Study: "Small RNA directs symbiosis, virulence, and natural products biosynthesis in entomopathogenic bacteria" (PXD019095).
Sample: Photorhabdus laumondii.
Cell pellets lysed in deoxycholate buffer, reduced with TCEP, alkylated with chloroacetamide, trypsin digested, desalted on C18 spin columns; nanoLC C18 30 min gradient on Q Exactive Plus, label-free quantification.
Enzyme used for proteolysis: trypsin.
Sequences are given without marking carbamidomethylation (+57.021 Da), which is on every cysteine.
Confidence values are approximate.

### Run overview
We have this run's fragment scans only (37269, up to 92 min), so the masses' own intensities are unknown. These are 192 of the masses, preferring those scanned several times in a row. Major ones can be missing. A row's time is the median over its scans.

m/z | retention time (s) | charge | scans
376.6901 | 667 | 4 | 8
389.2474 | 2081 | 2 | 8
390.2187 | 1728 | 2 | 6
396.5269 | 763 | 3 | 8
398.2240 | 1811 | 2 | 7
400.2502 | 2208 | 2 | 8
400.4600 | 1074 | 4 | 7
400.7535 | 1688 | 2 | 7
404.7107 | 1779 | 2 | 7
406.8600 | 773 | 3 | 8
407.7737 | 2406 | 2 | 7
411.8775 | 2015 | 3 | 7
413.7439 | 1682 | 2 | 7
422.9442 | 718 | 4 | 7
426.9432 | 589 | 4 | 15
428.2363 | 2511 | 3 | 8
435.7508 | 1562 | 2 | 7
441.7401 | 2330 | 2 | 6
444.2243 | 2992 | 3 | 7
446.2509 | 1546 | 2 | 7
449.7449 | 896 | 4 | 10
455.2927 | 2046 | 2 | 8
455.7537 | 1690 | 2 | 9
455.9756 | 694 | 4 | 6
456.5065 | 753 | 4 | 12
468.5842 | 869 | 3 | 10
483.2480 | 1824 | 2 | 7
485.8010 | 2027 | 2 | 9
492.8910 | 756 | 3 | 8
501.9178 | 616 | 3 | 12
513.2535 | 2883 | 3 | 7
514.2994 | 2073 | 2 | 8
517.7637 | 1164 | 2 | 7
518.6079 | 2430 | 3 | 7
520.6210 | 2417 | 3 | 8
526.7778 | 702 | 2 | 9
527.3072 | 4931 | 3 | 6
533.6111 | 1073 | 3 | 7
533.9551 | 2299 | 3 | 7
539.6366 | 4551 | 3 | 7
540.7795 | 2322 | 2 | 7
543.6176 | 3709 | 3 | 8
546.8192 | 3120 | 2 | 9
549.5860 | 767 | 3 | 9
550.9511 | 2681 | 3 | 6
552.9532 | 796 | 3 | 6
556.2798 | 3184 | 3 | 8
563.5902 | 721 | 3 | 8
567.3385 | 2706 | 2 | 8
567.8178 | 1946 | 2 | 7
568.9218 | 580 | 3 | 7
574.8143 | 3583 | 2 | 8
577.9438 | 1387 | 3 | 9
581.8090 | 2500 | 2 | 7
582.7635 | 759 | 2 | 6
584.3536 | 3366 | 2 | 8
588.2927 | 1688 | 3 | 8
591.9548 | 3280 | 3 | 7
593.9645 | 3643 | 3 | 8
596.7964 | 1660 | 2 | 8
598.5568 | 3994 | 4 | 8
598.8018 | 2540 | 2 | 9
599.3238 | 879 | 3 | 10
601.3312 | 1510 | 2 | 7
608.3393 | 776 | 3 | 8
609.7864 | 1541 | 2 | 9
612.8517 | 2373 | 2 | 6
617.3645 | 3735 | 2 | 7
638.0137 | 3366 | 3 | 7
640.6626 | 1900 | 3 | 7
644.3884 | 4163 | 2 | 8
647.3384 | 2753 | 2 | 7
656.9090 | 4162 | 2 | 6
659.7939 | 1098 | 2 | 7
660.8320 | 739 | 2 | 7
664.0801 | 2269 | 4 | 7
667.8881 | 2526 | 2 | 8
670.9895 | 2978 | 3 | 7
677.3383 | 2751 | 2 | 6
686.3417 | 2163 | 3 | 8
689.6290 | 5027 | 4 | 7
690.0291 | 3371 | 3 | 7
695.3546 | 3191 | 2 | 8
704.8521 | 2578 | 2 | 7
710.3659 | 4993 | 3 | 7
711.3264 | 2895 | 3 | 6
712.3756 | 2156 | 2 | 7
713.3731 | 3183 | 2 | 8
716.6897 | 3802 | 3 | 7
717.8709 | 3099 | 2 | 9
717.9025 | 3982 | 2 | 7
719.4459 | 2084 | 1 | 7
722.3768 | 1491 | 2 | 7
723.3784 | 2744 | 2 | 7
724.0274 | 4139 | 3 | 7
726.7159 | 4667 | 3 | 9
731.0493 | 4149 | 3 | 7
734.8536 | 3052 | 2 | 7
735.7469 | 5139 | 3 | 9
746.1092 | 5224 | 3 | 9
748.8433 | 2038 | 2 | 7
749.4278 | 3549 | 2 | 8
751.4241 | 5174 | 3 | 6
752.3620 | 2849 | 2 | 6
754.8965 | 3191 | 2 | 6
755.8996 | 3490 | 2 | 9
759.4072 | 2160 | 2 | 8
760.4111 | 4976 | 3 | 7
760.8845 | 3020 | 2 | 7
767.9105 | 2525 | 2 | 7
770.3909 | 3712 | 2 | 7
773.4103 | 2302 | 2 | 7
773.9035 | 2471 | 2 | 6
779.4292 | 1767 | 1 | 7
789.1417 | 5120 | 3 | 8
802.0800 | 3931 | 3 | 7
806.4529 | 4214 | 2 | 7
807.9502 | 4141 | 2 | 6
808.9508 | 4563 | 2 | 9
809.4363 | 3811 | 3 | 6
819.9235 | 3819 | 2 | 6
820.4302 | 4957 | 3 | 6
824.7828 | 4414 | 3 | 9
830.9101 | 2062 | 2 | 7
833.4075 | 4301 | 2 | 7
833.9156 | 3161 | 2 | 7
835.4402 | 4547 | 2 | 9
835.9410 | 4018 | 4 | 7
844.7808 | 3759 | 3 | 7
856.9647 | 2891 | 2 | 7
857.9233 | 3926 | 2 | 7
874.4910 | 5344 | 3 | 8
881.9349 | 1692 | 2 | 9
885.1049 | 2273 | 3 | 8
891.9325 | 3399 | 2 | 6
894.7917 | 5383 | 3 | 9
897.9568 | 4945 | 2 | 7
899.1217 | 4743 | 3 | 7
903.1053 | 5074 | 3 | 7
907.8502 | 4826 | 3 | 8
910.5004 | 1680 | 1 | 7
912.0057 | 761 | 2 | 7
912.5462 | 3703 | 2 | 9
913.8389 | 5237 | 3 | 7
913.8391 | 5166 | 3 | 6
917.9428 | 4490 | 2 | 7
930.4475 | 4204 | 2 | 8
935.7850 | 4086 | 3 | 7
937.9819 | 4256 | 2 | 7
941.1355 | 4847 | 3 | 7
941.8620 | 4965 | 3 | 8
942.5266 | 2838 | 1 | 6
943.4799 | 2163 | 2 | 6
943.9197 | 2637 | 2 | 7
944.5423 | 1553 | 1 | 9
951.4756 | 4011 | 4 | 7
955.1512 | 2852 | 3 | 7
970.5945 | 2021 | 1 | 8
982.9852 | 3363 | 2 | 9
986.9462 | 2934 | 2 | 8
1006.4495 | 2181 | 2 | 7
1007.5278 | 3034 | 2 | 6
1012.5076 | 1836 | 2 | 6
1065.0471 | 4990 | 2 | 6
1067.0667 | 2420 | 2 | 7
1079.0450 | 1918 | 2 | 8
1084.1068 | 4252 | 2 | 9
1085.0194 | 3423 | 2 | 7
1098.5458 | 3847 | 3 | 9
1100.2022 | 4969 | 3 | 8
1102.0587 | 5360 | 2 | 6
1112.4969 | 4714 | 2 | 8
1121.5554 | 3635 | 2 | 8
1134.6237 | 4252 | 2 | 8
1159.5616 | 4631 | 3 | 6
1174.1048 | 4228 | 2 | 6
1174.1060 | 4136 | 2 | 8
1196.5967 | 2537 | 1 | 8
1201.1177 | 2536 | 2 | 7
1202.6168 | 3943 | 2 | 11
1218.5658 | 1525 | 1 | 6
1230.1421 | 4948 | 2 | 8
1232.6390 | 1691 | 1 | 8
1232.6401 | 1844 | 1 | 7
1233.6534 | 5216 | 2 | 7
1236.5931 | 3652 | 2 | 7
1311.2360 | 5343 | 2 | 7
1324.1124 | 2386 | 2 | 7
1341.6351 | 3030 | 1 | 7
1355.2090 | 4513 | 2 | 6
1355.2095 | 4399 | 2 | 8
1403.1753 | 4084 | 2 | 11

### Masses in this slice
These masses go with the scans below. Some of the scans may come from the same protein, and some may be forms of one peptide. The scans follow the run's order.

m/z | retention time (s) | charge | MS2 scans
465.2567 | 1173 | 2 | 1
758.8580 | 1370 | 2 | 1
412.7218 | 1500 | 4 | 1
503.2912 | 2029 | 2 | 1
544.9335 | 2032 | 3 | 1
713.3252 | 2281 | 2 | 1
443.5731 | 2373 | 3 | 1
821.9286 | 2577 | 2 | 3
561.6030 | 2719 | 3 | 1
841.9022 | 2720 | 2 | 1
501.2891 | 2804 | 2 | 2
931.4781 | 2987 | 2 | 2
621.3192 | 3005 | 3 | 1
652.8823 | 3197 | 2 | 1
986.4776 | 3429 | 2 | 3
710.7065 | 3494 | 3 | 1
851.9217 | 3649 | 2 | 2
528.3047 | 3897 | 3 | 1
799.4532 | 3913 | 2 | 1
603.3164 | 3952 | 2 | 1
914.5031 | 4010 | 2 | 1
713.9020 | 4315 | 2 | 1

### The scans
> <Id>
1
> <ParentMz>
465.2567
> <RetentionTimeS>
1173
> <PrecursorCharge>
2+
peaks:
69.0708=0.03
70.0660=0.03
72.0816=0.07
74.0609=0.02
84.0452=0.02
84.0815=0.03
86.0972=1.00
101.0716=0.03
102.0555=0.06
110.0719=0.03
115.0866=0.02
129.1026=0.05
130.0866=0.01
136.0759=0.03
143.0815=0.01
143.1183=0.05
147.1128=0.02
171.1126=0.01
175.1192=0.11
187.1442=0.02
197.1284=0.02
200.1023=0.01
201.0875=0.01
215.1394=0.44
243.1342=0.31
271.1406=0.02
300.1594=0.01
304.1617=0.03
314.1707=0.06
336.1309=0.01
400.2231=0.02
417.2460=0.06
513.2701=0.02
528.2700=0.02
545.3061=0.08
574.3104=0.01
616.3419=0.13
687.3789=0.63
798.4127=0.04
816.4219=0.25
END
Candidates, best first:
#1 IEAAQLER: firm, 99%
From: Corrinoid adenosyltransferase (cobO, A0A6L9JXH7)
Peak annotations: {"imm(E-H2O)": 84.05, "imm(L/I)": 86.10, "imm(Q)": 101.07, "imm(E)": 102.06, "internal AA-CO": 115.09, "internal AA": 143.08, "y1": 175.12, "internal AQ": 200.10, "internal EA": 201.09, "a2": 215.14, "b2": 243.13, "internal AAQ": 271.14, "y5-NH3²⁺": 300.16, "y2": 304.16, "b3": 314.17, "y3-NH3": 400.22, "y3": 417.25, "b5": 513.27, "y4": 545.31, "y5": 616.34, "y6": 687.38, "y7-H2O": 798.41, "y7": 816.42}

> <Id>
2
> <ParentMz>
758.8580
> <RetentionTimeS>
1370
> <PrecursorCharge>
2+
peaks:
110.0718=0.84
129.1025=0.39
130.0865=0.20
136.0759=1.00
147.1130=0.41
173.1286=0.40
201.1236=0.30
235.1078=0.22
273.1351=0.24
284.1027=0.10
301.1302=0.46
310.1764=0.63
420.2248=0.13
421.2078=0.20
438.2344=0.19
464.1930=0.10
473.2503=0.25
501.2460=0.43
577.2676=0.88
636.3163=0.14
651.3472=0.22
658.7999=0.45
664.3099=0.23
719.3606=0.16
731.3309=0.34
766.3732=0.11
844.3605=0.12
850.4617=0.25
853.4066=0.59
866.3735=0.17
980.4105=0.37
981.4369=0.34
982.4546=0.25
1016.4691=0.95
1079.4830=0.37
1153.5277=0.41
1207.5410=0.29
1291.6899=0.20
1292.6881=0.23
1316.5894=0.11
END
Candidates, best first:
#1 SLYHYSDNVQYK: firm, 99%
From: Glycosyl transferase family 1 domain-containing protein (GPY51_07105, A0A6L9JLJ5)
Peak annotations: {"imm(H)": 110.07, "y1-H2O": 129.10, "y1-NH3": 130.09, "imm(Y)": 136.08, "y1": 147.11, "a2": 173.13, "b2": 201.12, "internal YH-CO": 273.14, "internal YH": 301.13, "y2": 310.18, "y3-H2O": 420.22, "y3-NH3": 421.21, "y3": 438.23, "internal YHY": 464.19, "a4": 473.25, "b4": 501.25, "y9²⁺": 577.27, "a5": 636.32, "y5": 651.35, "y10²⁺": 658.80, "b5": 664.31, "y6": 766.37, "y7": 853.41, "b7": 866.37, "b8": 980.41, "y8": 1016.47, "b9": 1079.48, "y9": 1153.53, "b10": 1207.54, "y10": 1316.59}

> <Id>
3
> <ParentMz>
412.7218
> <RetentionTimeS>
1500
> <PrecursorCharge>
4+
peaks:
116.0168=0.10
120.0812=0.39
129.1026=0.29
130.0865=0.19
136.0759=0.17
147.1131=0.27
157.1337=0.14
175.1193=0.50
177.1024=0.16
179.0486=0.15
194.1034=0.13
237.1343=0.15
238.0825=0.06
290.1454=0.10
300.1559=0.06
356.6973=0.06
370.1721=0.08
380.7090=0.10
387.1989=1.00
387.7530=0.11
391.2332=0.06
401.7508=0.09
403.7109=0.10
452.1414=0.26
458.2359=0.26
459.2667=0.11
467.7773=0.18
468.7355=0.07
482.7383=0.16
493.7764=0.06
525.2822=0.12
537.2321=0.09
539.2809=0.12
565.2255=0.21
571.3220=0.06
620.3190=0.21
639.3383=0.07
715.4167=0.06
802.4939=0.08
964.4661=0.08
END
Candidates, best first:
#1 ELMEKSM(ox)VLDVPLK: tentative, 40%
#2 ELM(ox)EKSMVLDVPLK: speculative, 20%
From: DNA polymerase I (polA, Q7N9F1), if the peptide is right
Peak annotations under the best match: {"y1-H2O": 129.10, "y1-NH3": 130.09, "y1": 147.11, "b8²⁺": 482.74, "b9²⁺": 539.28, "b8": 964.47}

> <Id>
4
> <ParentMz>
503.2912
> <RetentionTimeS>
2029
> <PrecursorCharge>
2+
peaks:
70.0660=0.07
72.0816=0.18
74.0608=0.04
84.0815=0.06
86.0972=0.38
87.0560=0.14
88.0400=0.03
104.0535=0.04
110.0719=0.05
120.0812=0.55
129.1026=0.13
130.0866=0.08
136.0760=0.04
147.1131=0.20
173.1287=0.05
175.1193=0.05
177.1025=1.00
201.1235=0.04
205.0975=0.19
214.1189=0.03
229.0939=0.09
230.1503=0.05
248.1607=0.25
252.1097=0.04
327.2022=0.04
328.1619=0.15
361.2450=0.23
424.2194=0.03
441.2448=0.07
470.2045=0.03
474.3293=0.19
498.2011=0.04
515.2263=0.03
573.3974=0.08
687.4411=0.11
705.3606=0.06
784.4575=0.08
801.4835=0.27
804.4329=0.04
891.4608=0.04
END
Candidates, best first:
#1 GFNNVILTK: firm, 99%
From: Glycosyl transferase family 1 domain-containing protein (GPY51_07105, A0A6L9JLJ5)
Peak annotations: {"imm(V)": 72.08, "imm(T)": 74.06, "imm(K-NH3)": 84.08, "imm(L/I)": 86.10, "imm(N)": 87.06, "imm(F)": 120.08, "y1-H2O": 129.10, "y1-NH3": 130.09, "y1": 147.11, "a2": 177.10, "b2": 205.10, "internal NV": 214.12, "internal NN": 229.09, "y2-H2O": 230.15, "y2": 248.16, "internal NVI": 327.20, "internal NNV": 328.16, "y3": 361.25, "internal NNVI": 441.24, "y4": 474.33, "b5-NH3": 515.23, "y5": 573.40, "y6": 687.44, "y7-NH3": 784.46, "y7": 801.48}

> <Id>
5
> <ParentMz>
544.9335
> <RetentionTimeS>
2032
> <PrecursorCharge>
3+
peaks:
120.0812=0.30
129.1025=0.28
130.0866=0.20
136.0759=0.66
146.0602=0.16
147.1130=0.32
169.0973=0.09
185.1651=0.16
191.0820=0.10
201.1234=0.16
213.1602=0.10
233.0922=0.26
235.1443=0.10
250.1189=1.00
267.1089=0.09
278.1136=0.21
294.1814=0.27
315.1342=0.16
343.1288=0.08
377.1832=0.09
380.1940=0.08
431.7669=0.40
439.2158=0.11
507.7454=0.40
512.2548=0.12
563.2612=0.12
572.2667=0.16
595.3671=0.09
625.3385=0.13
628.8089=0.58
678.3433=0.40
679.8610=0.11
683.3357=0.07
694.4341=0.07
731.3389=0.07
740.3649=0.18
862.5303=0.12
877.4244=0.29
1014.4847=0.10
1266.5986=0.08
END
Candidates, best first:
#1 NYVLEHHDISMFK: firm, 99%
From: Glycosyl transferase family 1 domain-containing protein (GPY51_07105, A0A6L9JLJ5)
Peak annotations: {"imm(F)": 120.08, "y1-H2O": 129.10, "y1-NH3": 130.09, "imm(Y)": 136.08, "y1": 147.11, "internal VL-CO": 185.17, "internal IS": 201.12, "internal VL": 213.16, "a2": 250.12, "internal EH": 267.11, "b2": 278.11, "y2": 294.18, "b3": 377.18, "internal LEH": 380.19, "y7²⁺": 439.22, "y8²⁺": 507.75, "y4": 512.25, "y9-H2O²⁺": 563.26, "y9²⁺": 572.27, "y5": 625.34, "y10²⁺": 628.81, "y11²⁺": 678.34, "y6": 740.36, "y7": 877.42, "y8": 1014.48}

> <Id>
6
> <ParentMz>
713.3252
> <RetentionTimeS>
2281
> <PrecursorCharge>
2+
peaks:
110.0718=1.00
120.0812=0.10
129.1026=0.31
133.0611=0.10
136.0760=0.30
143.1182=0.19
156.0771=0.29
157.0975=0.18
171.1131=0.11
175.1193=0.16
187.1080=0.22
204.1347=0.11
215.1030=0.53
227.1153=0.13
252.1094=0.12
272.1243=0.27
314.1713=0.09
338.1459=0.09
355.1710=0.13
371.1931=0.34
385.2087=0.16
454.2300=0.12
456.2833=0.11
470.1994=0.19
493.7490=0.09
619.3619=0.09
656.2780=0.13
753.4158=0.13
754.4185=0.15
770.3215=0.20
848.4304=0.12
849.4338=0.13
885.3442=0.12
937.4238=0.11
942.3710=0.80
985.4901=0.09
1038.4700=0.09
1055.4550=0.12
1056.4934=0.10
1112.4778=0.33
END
Candidates, best first:
#1 VDVGIGDNWDQAH: firm, 99%
From: DNA polymerase I (polA, Q7N9F1)
Peak annotations: {"imm(H)": 110.07, "internal VG-CO": 129.10, "internal GI-CO": 143.12, "y1": 156.08, "internal VG": 157.10, "internal GI": 171.11, "a2": 187.11, "b2": 215.10, "y2": 227.12, "internal DVG": 272.12, "b3": 314.17, "y3-NH3": 338.15, "y3": 355.17, "b4": 371.19, "internal DVGI": 385.21, "y4": 470.20, "y5": 656.28, "y6": 770.32, "y7": 885.34, "y8": 942.37, "y9": 1055.46, "y10": 1112.48}

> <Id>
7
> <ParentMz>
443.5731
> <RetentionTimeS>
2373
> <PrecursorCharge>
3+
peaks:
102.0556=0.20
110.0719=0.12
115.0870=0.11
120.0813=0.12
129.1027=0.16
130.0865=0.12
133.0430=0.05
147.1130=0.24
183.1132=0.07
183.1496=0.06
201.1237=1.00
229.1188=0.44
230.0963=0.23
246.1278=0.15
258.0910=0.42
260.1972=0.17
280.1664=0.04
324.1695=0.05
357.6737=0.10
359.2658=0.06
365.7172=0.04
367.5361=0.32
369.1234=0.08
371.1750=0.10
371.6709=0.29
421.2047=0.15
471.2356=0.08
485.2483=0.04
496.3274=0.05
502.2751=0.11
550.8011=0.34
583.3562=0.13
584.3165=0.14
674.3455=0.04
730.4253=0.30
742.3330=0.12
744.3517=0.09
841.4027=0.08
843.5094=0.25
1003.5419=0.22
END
Candidates, best first:
#1 VEPCIFSHVIK: firm, 99%
From: Glycosyl transferase family 1 domain-containing protein (GPY51_07105, A0A6L9JLJ5)
Peak annotations: {"imm(E)": 102.06, "imm(H)": 110.07, "imm(F)": 120.08, "y1-H2O": 129.10, "y1-NH3": 130.09, "imm(C(cam))": 133.04, "y1": 147.11, "a2": 201.12, "b2": 229.12, "internal PC-CO": 230.10, "internal PC": 258.09, "y2": 260.20, "internal SHV": 324.17, "y3": 359.27, "y6²⁺": 365.72, "y9³⁺": 367.54, "internal PCI": 371.18, "internal FSHV": 471.24, "internal IFSH": 485.25, "y4": 496.33, "y8²⁺": 502.28, "y9²⁺": 550.80, "y5": 583.36, "y6": 730.43, "internal PCIFSH": 742.33, "y7": 843.51, "y8": 1003.54}

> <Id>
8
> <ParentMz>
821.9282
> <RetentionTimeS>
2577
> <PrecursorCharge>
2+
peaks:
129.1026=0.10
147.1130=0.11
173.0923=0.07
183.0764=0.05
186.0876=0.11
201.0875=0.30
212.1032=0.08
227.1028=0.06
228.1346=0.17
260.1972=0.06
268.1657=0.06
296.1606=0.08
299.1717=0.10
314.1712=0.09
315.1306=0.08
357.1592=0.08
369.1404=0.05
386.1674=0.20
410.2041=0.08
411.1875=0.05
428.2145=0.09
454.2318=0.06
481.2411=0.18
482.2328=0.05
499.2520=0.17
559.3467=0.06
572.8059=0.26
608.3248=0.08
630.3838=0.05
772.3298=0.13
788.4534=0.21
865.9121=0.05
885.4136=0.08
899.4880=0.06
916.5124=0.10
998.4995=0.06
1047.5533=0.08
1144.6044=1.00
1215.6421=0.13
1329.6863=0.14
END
Candidates, best first:
#1 EAINAPMQGTAADIIK: firm, 99%
From: DNA polymerase I (polA, Q7N9F1)
Peak annotations: {"y1-H2O": 129.10, "y1": 147.11, "a2": 173.09, "b2-H2O": 183.08, "internal NA": 186.09, "b2": 201.09, "internal IN": 228.13, "y2": 260.20, "b3-H2O": 296.16, "internal AIN": 299.17, "b3": 314.17, "internal PMQ": 357.16, "b4-H2O": 410.20, "b4-NH3": 411.19, "b4": 428.21, "b5-H2O": 481.24, "b5": 499.25, "y5": 559.35, "y11²⁺": 572.81, "y12²⁺": 608.32, "y6": 630.38, "y8": 788.45, "y9-NH3": 899.49, "y9": 916.51, "y10": 1047.55, "y11": 1144.60, "y12": 1215.64, "y13": 1329.69}

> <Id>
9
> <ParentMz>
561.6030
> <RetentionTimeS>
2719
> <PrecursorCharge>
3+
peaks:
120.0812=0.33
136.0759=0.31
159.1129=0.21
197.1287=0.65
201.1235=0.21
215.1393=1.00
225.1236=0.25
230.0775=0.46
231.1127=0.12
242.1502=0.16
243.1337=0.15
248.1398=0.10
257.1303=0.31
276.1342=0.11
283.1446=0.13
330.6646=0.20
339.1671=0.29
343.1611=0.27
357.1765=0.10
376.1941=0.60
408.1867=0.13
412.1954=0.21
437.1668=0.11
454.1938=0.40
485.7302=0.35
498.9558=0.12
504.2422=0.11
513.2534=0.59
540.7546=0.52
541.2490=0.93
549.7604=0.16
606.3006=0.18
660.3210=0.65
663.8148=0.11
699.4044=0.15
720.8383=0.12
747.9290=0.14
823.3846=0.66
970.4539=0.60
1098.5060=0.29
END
Candidates, best first:
#1 ELNDIQFYFHGSGR: firm, 99%
From: Glycosyl transferase family 1 domain-containing protein (GPY51_07105, A0A6L9JLJ5)
Peak annotations: {"imm(F)": 120.08, "imm(Y)": 136.08, "a2": 215.14, "b2-H2O": 225.12, "internal ND": 230.08, "internal IQ": 242.15, "b2": 243.13, "internal QF-CO": 248.14, "y5²⁺": 257.13, "internal QF": 276.13, "y6²⁺": 330.66, "b3-H2O": 339.17, "internal LND": 343.16, "b3": 357.18, "y4": 376.19, "y7²⁺": 412.20, "b4-H2O": 454.19, "y8²⁺": 485.73, "internal DIQF": 504.24, "y5": 513.25, "y9-H2O²⁺": 540.75, "y9-NH3²⁺": 541.25, "y9²⁺": 549.76, "y10²⁺": 606.30, "y6": 660.32, "y11²⁺": 663.81, "y12²⁺": 720.84, "y7": 823.38, "y8": 970.45, "y9": 1098.51}

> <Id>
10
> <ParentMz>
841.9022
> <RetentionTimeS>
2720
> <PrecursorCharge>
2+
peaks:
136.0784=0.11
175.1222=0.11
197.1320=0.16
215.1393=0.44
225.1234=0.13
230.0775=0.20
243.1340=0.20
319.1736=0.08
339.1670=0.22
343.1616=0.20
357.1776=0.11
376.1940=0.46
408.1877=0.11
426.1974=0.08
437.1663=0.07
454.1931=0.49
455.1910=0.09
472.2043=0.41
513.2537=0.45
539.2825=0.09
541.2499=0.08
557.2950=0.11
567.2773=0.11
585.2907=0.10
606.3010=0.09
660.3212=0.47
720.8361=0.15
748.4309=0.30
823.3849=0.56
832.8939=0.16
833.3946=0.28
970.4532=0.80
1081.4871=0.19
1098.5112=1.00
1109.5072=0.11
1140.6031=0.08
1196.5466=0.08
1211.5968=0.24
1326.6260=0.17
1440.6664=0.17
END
The same neutral mass as scan 9, in a different charge state and at about the same time. Recurring here: scan 9's y4, y5, y6, y7, y8, y9, y10²⁺ and y12²⁺.
Candidates, best first:
#1 ELNDIQFYFHGSGR: firm, 99%
From: Glycosyl transferase family 1 domain-containing protein (GPY51_07105, A0A6L9JLJ5)
Peak annotations: {"imm(Y)": 136.08, "a2": 215.14, "b2-H2O": 225.12, "internal ND": 230.08, "b2": 243.13, "y3": 319.17, "b3-H2O": 339.17, "internal LND": 343.16, "b3": 357.18, "y4": 376.19, "b4-H2O": 454.19, "b4-H2O isotope": 455.19, "b4": 472.20, "y5": 513.25, "y9-NH3²⁺": 541.25, "a5": 557.30, "b5-H2O": 567.28, "b5": 585.29, "y10²⁺": 606.30, "y6": 660.32, "y12²⁺": 720.84, "y7": 823.38, "parent-H2O²⁺": 832.89, "parent-NH3²⁺": 833.39, "y8": 970.45, "y9-NH3": 1081.49, "y9": 1098.51, "y10": 1211.60, "y11": 1326.63, "y12": 1440.67}

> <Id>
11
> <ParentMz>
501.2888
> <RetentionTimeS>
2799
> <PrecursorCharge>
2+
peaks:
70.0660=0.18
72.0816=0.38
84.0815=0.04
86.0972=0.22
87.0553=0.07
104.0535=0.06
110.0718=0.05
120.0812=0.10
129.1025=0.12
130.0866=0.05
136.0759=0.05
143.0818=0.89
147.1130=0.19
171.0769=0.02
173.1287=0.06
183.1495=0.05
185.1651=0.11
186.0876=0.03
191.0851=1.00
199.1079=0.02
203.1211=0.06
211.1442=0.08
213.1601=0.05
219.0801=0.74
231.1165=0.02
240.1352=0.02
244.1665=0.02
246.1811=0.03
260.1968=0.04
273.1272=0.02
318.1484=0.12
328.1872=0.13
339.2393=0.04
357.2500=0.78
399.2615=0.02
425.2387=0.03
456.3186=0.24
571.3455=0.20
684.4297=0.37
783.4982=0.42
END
Candidates, best first:
#1 SMVLDVPLK: firm, 99%
From: DNA polymerase I (polA, Q7N9F1)
Peak annotations: {"imm(P)": 70.07, "imm(V)": 72.08, "imm(K-NH3)": 84.08, "imm(L/I)": 86.10, "imm(M)": 104.05, "y1-H2O": 129.10, "y1-NH3": 130.09, "y1": 147.11, "internal PL-CO": 183.15, "internal VL-CO": 185.17, "a2": 191.09, "internal MV-CO": 203.12, "internal PL": 211.14, "internal VL": 213.16, "b2": 219.08, "internal MV": 231.12, "y2": 260.20, "b3": 318.15, "internal VLD": 328.19, "y3-H2O": 339.24, "y3": 357.25, "internal LDVP": 425.24, "y4": 456.32, "y5": 571.35, "y6": 684.43, "y7": 783.50}

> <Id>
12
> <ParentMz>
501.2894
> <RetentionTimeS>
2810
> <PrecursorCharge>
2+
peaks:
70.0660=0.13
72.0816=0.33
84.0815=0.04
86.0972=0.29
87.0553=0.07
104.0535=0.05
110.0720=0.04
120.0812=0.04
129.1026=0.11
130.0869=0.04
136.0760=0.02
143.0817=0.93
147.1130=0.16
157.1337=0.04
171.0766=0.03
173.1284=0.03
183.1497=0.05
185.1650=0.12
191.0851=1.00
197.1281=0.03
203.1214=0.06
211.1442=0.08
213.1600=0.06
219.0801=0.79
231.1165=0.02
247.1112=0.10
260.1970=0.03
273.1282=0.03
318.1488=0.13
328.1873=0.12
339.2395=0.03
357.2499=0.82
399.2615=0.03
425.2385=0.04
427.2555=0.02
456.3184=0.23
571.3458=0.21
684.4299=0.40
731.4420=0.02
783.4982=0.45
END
Same precursor as scan 11 and at about the same time. Shared peaks include that scan's b3, y1, y2, y3, y4, y5, y6 and y7.
Candidates, best first:
#1 SMVLDVPLK: firm, 99%
From: DNA polymerase I (polA, Q7N9F1)
Peak annotations: {"imm(P)": 70.07, "imm(V)": 72.08, "imm(K-NH3)": 84.08, "imm(L/I)": 86.10, "imm(M)": 104.05, "y1-H2O": 129.10, "y1-NH3": 130.09, "y1": 147.11, "internal PL-CO": 183.15, "internal VL-CO": 185.17, "a2": 191.09, "internal VP": 197.13, "internal MV-CO": 203.12, "internal PL": 211.14, "internal VL": 213.16, "b2": 219.08, "internal MV": 231.12, "y2": 260.20, "b3": 318.15, "internal VLD": 328.19, "y3-H2O": 339.24, "y3": 357.25, "internal LDVP": 425.24, "internal VLDV": 427.26, "y4": 456.32, "y5": 571.35, "y6": 684.43, "y7": 783.50}

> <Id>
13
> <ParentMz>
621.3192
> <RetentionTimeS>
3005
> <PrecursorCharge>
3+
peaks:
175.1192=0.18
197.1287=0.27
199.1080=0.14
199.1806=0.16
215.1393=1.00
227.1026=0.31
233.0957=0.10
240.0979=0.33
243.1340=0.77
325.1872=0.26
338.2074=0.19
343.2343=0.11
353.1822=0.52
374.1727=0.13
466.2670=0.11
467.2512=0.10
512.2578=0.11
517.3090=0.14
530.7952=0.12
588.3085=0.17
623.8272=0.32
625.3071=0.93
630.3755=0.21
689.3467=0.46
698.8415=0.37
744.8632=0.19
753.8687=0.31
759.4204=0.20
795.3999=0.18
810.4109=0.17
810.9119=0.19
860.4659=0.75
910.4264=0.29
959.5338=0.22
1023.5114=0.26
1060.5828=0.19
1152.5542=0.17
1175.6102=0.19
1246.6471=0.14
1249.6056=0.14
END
Candidates, best first:
#1 ELLEMADTVTEMRPVK: firm, 99%
From: Corrinoid adenosyltransferase (cobO, A0A6L9JXH7)
Peak annotations: {"internal PV": 197.13, "a2": 215.14, "b2": 243.13, "b3-H2O": 338.21, "y3": 343.23, "internal LEM": 374.17, "b4-H2O": 467.25, "y9²⁺": 530.80, "y10²⁺": 588.31, "y11²⁺": 623.83, "y5": 630.38, "y12²⁺": 689.35, "y13-H2O²⁺": 744.86, "y13²⁺": 753.87, "y6": 759.42, "y14²⁺": 810.41, "y14²⁺ isotope": 810.91, "y7": 860.47, "y8": 959.53, "y9": 1060.58, "y10": 1175.61, "y11": 1246.65}

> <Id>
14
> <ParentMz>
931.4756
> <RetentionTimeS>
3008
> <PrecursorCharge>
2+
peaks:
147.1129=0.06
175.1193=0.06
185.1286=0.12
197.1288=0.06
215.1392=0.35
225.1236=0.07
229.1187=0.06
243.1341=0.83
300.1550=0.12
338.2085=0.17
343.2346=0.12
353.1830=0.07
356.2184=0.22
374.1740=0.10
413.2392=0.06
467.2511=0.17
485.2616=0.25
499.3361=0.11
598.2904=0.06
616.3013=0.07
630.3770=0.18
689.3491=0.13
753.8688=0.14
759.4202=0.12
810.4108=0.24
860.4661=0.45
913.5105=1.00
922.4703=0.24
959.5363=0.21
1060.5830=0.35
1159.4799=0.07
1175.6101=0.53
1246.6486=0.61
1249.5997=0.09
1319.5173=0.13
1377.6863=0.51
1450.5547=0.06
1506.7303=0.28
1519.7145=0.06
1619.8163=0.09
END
Same neutral mass as scan 13, at another charge and at about the same time. The peaks in common include that scan's y7, y8, y9, y10, y11, y12²⁺, y13²⁺ and y14²⁺.
Candidates, best first:
#1 ELLEMADTVTEMRPVK: firm, 99%
From: Corrinoid adenosyltransferase (cobO, A0A6L9JXH7)
Peak annotations: {"y1": 147.11, "internal PV": 197.13, "a2": 215.14, "b2-H2O": 225.12, "b2": 243.13, "b3-H2O": 338.21, "y3": 343.23, "b3": 356.22, "internal LEM": 374.17, "b4-H2O": 467.25, "b4": 485.26, "y4": 499.34, "b5-H2O": 598.29, "b5": 616.30, "y5": 630.38, "y12²⁺": 689.35, "y13²⁺": 753.87, "y6": 759.42, "y14²⁺": 810.41, "y7": 860.47, "parent-H2O²⁺": 922.47, "y8": 959.54, "y9": 1060.58, "y10": 1175.61, "y11": 1246.65, "y12": 1377.69, "y13": 1506.73, "b13": 1519.71, "y14": 1619.82}

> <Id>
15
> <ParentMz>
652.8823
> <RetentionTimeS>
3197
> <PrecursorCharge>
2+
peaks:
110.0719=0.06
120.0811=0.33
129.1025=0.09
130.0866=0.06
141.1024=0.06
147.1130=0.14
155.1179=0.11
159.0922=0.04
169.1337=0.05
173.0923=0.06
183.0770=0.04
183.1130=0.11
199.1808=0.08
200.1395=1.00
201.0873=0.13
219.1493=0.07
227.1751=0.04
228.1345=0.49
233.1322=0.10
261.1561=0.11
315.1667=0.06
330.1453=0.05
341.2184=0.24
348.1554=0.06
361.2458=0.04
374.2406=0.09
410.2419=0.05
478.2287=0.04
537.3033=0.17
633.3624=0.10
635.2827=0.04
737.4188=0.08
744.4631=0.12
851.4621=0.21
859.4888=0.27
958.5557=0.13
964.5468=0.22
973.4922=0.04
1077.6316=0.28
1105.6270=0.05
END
Candidates, best first:
#1 NILLNSIYLNK: firm, 99%
From: Glycosyl transferase family 1 domain-containing protein (GPY51_07105, A0A6L9JLJ5)
Peak annotations: {"y1-H2O": 129.10, "y1-NH3": 130.09, "y1": 147.11, "internal IL-CO": 199.18, "a2": 200.14, "internal IL": 227.18, "b2": 228.13, "y2": 261.16, "internal LNS": 315.17, "b3": 341.22, "y3": 374.24, "internal NSIY": 478.23, "y4": 537.30, "y5-NH3": 633.36, "y6": 737.42, "y7": 851.46, "y8": 964.55, "y9": 1077.63}

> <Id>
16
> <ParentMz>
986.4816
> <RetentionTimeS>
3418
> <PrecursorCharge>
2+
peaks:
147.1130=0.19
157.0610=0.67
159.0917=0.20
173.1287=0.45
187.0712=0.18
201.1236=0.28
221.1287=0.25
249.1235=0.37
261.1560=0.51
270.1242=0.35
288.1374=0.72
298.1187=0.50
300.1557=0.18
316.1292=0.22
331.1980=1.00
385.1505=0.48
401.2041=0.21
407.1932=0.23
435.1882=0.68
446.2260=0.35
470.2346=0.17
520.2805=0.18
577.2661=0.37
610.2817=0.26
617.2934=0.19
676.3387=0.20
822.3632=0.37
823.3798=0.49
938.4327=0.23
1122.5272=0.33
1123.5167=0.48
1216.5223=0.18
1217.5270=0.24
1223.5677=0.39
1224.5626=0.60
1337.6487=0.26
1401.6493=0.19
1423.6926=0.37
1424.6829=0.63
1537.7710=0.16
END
Candidates, best first: unidentified
Part of the spectrum fits: FTGEISLTGQNFVMDPSK [z=2] - y1 147.11, b2 249.12, y3 331.20, b4 435.19, y4 446.23, y5 577.27, y6 676.34, y10 1122.53, y11 1223.57, y13 1423.69

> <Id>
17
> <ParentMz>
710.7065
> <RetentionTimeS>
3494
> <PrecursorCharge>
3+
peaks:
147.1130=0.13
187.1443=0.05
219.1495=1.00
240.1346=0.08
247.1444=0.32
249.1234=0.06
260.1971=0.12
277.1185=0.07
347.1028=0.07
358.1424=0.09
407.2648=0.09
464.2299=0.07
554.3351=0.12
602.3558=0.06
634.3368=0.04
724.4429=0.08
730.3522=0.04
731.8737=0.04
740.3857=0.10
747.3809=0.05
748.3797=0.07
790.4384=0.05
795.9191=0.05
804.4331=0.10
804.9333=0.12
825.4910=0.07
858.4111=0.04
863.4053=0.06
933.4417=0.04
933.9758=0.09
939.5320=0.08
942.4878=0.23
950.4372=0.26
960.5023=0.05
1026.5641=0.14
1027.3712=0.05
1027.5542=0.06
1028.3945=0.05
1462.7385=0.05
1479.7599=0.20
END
Candidates, best first:
#1 FVFEKPNNQSNTGIFFLK: firm, 99%
From: Glycosyl transferase family 1 domain-containing protein (GPY51_07105, A0A6L9JLJ5)
Peak annotations: {"y1": 147.11, "a2": 219.15, "b2": 247.14, "internal FE-CO": 249.12, "y2": 260.20, "internal FE": 277.12, "y3": 407.26, "y4": 554.34, "y6": 724.44, "y13-NH3²⁺": 731.87, "y13²⁺": 740.39, "y14-NH3²⁺": 795.92, "y14²⁺": 804.43, "y14²⁺ isotope": 804.93, "y7": 825.49, "y16-NH3²⁺": 933.98, "y8": 939.53, "y16²⁺": 942.49, "y9": 1026.56, "y9 isotope": 1027.55, "y13-NH3": 1462.74, "y13": 1479.76}

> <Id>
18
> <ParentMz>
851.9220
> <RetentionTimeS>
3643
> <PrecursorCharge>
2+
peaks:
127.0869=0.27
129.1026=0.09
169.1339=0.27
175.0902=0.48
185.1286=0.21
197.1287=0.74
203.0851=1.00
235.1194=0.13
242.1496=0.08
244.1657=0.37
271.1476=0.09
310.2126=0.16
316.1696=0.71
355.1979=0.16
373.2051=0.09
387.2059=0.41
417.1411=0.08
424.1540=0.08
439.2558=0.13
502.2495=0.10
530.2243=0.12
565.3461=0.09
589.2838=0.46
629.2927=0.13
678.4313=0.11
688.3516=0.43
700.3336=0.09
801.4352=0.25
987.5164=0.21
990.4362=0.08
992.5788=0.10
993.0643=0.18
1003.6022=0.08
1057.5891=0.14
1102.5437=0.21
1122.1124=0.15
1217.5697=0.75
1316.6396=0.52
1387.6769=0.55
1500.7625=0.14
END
Candidates, best first:
#1 AMIAVDDWIVSEEPK: firm, 99%
From: DNA polymerase I (polA, Q7N9F1)
Peak annotations: {"y1-H2O": 129.10, "a2": 175.09, "internal IA": 185.13, "b2": 203.09, "y2": 244.17, "b3": 316.17, "y3-H2O": 355.20, "y3": 373.21, "b4": 387.21, "internal DDW": 417.14, "y4": 502.25, "internal DDWI": 530.22, "y5": 589.28, "y6": 688.35, "y7": 801.44, "y8": 987.52, "y9": 1102.54, "y10": 1217.57, "y11": 1316.64, "y12": 1387.68, "y13": 1500.76}

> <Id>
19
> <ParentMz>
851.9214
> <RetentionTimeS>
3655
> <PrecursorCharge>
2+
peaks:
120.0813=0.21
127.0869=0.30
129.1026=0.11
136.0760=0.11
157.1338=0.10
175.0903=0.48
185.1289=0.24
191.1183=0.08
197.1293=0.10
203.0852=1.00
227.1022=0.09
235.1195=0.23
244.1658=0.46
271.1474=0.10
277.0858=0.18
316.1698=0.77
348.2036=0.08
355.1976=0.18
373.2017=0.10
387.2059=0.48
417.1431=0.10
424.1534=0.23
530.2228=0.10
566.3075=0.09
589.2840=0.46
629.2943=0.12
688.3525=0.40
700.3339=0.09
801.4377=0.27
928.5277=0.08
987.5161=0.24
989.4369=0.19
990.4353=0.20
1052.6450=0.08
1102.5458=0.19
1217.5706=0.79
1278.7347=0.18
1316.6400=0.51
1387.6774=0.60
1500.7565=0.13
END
Same precursor as scan 18 and at about the same time. The peaks in common include that scan's y6, y7, y8, y9, y10, y11, y12 and y13.
Candidates, best first:
#1 AMIAVDDWIVSEEPK: firm, 99%
From: DNA polymerase I (polA, Q7N9F1)
Peak annotations: {"y1-H2O": 129.10, "internal IA-CO": 157.13, "a2": 175.09, "internal IA": 185.13, "b2": 203.09, "internal EP": 227.10, "y2": 244.17, "b3": 316.17, "y3-H2O": 355.20, "b4": 387.21, "internal DDW": 417.14, "internal DDWI": 530.22, "y5": 589.28, "y6": 688.35, "y7": 801.44, "y8": 987.52, "y9": 1102.55, "y10": 1217.57, "y11": 1316.64, "y12": 1387.68, "y13": 1500.76}

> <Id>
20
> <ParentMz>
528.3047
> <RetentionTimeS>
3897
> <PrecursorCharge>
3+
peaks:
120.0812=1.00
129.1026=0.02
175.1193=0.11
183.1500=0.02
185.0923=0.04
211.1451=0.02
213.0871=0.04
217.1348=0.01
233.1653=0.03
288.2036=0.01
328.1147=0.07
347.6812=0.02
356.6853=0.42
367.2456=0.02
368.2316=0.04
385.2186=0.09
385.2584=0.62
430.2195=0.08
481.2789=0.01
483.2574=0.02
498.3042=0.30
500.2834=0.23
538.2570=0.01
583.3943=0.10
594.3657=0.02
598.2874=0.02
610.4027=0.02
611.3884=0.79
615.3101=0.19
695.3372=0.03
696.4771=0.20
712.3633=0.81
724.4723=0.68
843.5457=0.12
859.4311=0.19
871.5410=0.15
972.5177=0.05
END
Candidates, best first:
#1 RIDLIIFPDDPLR: firm, 99%
From: Glycosyl transferase family 1 domain-containing protein (GPY51_07105, A0A6L9JLJ5)
Peak annotations: {"imm(F)": 120.08, "y1": 175.12, "internal PL-CO": 183.15, "internal PD-CO": 185.09, "internal PL": 211.15, "internal PD": 213.09, "y2": 288.20, "internal PDD": 328.11, "y6-H2O²⁺": 347.68, "y6²⁺": 356.69, "y3-H2O": 367.25, "y3-NH3": 368.23, "b3": 385.22, "y3": 385.26, "y7²⁺": 430.22, "b4-NH3": 481.28, "y4-NH3": 483.26, "b4": 498.30, "y4": 500.28, "internal PDDPL": 538.26, "a5": 583.39, "b5-NH3": 594.37, "y5-NH3": 598.29, "b5": 611.39, "y5": 615.31, "y6-NH3": 695.34, "a6": 696.48, "y6": 712.36, "b6": 724.47, "a7": 843.55, "y7": 859.43, "b7": 871.54, "y8": 972.52}

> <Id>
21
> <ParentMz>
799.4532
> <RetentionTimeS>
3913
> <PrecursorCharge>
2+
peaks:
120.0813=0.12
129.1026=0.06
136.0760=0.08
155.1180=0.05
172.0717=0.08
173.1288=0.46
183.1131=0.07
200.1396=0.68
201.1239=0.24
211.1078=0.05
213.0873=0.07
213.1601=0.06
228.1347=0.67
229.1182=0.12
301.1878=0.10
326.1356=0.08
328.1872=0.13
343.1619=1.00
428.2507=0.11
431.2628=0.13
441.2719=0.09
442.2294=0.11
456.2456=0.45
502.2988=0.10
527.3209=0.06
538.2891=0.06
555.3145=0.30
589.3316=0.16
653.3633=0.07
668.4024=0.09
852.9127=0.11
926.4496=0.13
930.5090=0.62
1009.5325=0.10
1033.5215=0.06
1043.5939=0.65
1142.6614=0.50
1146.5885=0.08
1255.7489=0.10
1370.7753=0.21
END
Candidates, best first:
#1 NIDIVIMPLSAGAGVK: firm, 99%
From: Glycosyl transferase family 1 domain-containing protein (GPY51_07105, A0A6L9JLJ5)
Peak annotations: {"y1-H2O": 129.10, "internal LS-CO": 173.13, "internal LS-H2O": 183.11, "a2": 200.14, "internal LS": 201.12, "b2-NH3": 211.11, "internal IV": 213.16, "b2": 228.13, "internal ID": 229.12, "b3-NH3": 326.14, "internal DIV": 328.19, "b3": 343.16, "a4": 428.25, "y5": 431.26, "internal IDIV": 441.27, "b4": 456.25, "y6": 502.30, "a5": 527.32, "b5-NH3": 538.29, "b5": 555.31, "y7": 589.33, "b6": 668.40, "y10": 930.51, "y11": 1043.59, "y12": 1142.66, "y13": 1255.75, "y14": 1370.78}

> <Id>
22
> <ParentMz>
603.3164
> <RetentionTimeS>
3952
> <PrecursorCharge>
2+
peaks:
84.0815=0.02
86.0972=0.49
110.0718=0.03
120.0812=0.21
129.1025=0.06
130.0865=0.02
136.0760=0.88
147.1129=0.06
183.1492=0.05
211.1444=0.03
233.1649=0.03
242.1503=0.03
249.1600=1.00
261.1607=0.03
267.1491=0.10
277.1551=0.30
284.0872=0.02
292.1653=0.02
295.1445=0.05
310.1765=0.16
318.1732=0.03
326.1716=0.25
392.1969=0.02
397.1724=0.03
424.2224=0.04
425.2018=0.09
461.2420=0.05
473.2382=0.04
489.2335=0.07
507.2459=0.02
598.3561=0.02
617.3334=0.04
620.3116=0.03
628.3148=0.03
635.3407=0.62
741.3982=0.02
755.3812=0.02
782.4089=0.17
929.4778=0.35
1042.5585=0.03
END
Candidates, best first:
#1 YIFFPLDYK: firm, 99%
From: Glycosyl transferase family 1 domain-containing protein (GPY51_07105, A0A6L9JLJ5)
Peak annotations: {"imm(K-NH3)": 84.08, "imm(L/I)": 86.10, "imm(F)": 120.08, "y1-H2O": 129.10, "y1-NH3": 130.09, "imm(Y)": 136.08, "y1": 147.11, "internal PL-CO": 183.15, "internal PL": 211.14, "internal IF-CO": 233.16, "a2": 249.16, "internal IF": 261.16, "internal FF-CO": 267.15, "b2": 277.16, "y2-H2O": 292.17, "internal FF": 295.14, "y2": 310.18, "y5²⁺": 318.17, "internal PLD": 326.17, "internal FFP": 392.20, "b3": 424.22, "y3": 425.20, "internal FPLD": 473.24, "internal PLDY": 489.23, "y5-H2O": 617.33, "y5": 635.34, "y6": 782.41, "y7": 929.48, "y8": 1042.56}

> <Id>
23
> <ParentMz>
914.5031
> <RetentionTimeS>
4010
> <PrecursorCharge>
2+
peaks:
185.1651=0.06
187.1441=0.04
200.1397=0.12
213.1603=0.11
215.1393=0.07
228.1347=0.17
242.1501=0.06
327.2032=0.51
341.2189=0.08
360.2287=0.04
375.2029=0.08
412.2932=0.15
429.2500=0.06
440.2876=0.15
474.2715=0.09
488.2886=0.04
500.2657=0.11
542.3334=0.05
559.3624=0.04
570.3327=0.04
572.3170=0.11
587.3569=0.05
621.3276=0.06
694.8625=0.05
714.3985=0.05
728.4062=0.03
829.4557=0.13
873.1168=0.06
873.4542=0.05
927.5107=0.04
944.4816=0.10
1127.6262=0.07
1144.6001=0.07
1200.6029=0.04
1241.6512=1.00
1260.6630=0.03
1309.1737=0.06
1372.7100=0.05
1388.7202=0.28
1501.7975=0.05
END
Candidates, best first: not identified

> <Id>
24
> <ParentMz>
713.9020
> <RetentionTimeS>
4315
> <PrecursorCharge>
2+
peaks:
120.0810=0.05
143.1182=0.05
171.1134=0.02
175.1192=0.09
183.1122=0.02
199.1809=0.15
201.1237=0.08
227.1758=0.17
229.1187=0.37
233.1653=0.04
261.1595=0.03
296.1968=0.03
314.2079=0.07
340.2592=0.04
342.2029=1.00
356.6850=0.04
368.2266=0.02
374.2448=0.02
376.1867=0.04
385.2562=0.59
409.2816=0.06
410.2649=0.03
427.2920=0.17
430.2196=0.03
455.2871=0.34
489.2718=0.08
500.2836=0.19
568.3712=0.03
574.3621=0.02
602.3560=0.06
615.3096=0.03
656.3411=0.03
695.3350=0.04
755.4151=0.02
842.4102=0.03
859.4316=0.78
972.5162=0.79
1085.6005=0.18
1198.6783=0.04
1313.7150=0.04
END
Compared with scan 20, this peptide measures about 156.10 Da lighter. The peaks in common include that scan's y1, y3, y4, y5, y6²⁺, y7, y7²⁺ and y8. Moved by the same mass: scan 20's b3 to 229.12 (b2 here), b4 to 342.20 (b3 here), b5 to 455.29 (b4 here), b6 to 568.37 (b5 here).
Candidates, best first:
#1 IDLIIFPDDPLR: firm, 99%
From: Glycosyl transferase family 1 domain-containing protein (GPY51_07105, A0A6L9JLJ5)
Peak annotations: {"imm(F)": 120.08, "y1": 175.12, "internal LI-CO": 199.18, "a2": 201.12, "internal LI": 227.18, "b2": 229.12, "internal IF-CO": 233.17, "internal IF": 261.16, "a3": 314.21, "internal LII": 340.26, "b3": 342.20, "y6²⁺": 356.69, "y3-NH3": 368.23, "internal IIF": 374.24, "y3": 385.26, "a4": 427.29, "y7²⁺": 430.22, "b4": 455.29, "y4": 500.28, "b5": 568.37, "y5": 615.31, "y6-NH3": 695.34, "y7-NH3": 842.41, "y7": 859.43, "y8": 972.52, "y9": 1085.60, "y10": 1198.68, "y11": 1313.72}

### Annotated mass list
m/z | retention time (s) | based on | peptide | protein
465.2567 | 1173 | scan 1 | IEAAQLER | cobO
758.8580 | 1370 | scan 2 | SLYHYSDNVQYK | Glycosyl transferase family 1 domain-containing protein (A0A6L9JLJ5)
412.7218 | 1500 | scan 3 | ELMEKSM(ox)VLDVPLK (only a guess) | polA, if the peptide is right
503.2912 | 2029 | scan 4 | GFNNVILTK | Glycosyl transferase family 1 domain-containing protein (A0A6L9JLJ5)
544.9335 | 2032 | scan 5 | NYVLEHHDISMFK | Glycosyl transferase family 1 domain-containing protein (A0A6L9JLJ5)
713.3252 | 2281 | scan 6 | VDVGIGDNWDQAH | polA
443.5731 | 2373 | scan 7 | VEPCIFSHVIK | Glycosyl transferase family 1 domain-containing protein (A0A6L9JLJ5)
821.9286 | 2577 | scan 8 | EAINAPMQGTAADIIK | polA
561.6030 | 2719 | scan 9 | ELNDIQFYFHGSGR | Glycosyl transferase family 1 domain-containing protein (A0A6L9JLJ5)
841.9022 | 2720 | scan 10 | ELNDIQFYFHGSGR | Glycosyl transferase family 1 domain-containing protein (A0A6L9JLJ5)
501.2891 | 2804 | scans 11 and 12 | SMVLDVPLK | polA
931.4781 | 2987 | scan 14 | ELLEMADTVTEMRPVK | cobO
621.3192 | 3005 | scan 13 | ELLEMADTVTEMRPVK | cobO
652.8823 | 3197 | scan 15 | NILLNSIYLNK | Glycosyl transferase family 1 domain-containing protein (A0A6L9JLJ5)
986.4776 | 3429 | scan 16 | not assigned | -
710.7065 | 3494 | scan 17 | FVFEKPNNQSNTGIFFLK | Glycosyl transferase family 1 domain-containing protein (A0A6L9JLJ5)
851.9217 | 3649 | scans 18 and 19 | AMIAVDDWIVSEEPK | polA
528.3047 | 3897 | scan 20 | RIDLIIFPDDPLR | Glycosyl transferase family 1 domain-containing protein (A0A6L9JLJ5)
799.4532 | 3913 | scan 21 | NIDIVIMPLSAGAGVK | Glycosyl transferase family 1 domain-containing protein (A0A6L9JLJ5)
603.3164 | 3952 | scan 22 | YIFFPLDYK | Glycosyl transferase family 1 domain-containing protein (A0A6L9JLJ5)
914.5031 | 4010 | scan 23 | not assigned | -
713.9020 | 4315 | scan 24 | IDLIIFPDDPLR | Glycosyl transferase family 1 domain-containing protein (A0A6L9JLJ5)

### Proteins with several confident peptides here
- Scans 1, 13 and 14: 2 peptides of Corrinoid adenosyltransferase (cobO, A0A6L9JXH7). These scans cover residues 21-28 and 166-181 of its 196 residues.
- Scans 2, 4, 5, 7, 9, 10, 15, 17, 20, 21, 22 and 24: 11 peptides of Glycosyl transferase family 1 domain-containing protein (GPY51_07105, A0A6L9JLJ5). These scans cover residues 3-20, 22-33, 53-61, 67-79, 153-163, 184-206, 237-263 and 310-322 of its 333 residues.
- Scans 6, 8, 11, 12, 18 and 19: 4 peptides of DNA polymerase I (polA, Q7N9F1). These scans cover residues 843-858, 860-874 and 908-929 of its 929 residues. Scan 3 may belong here too.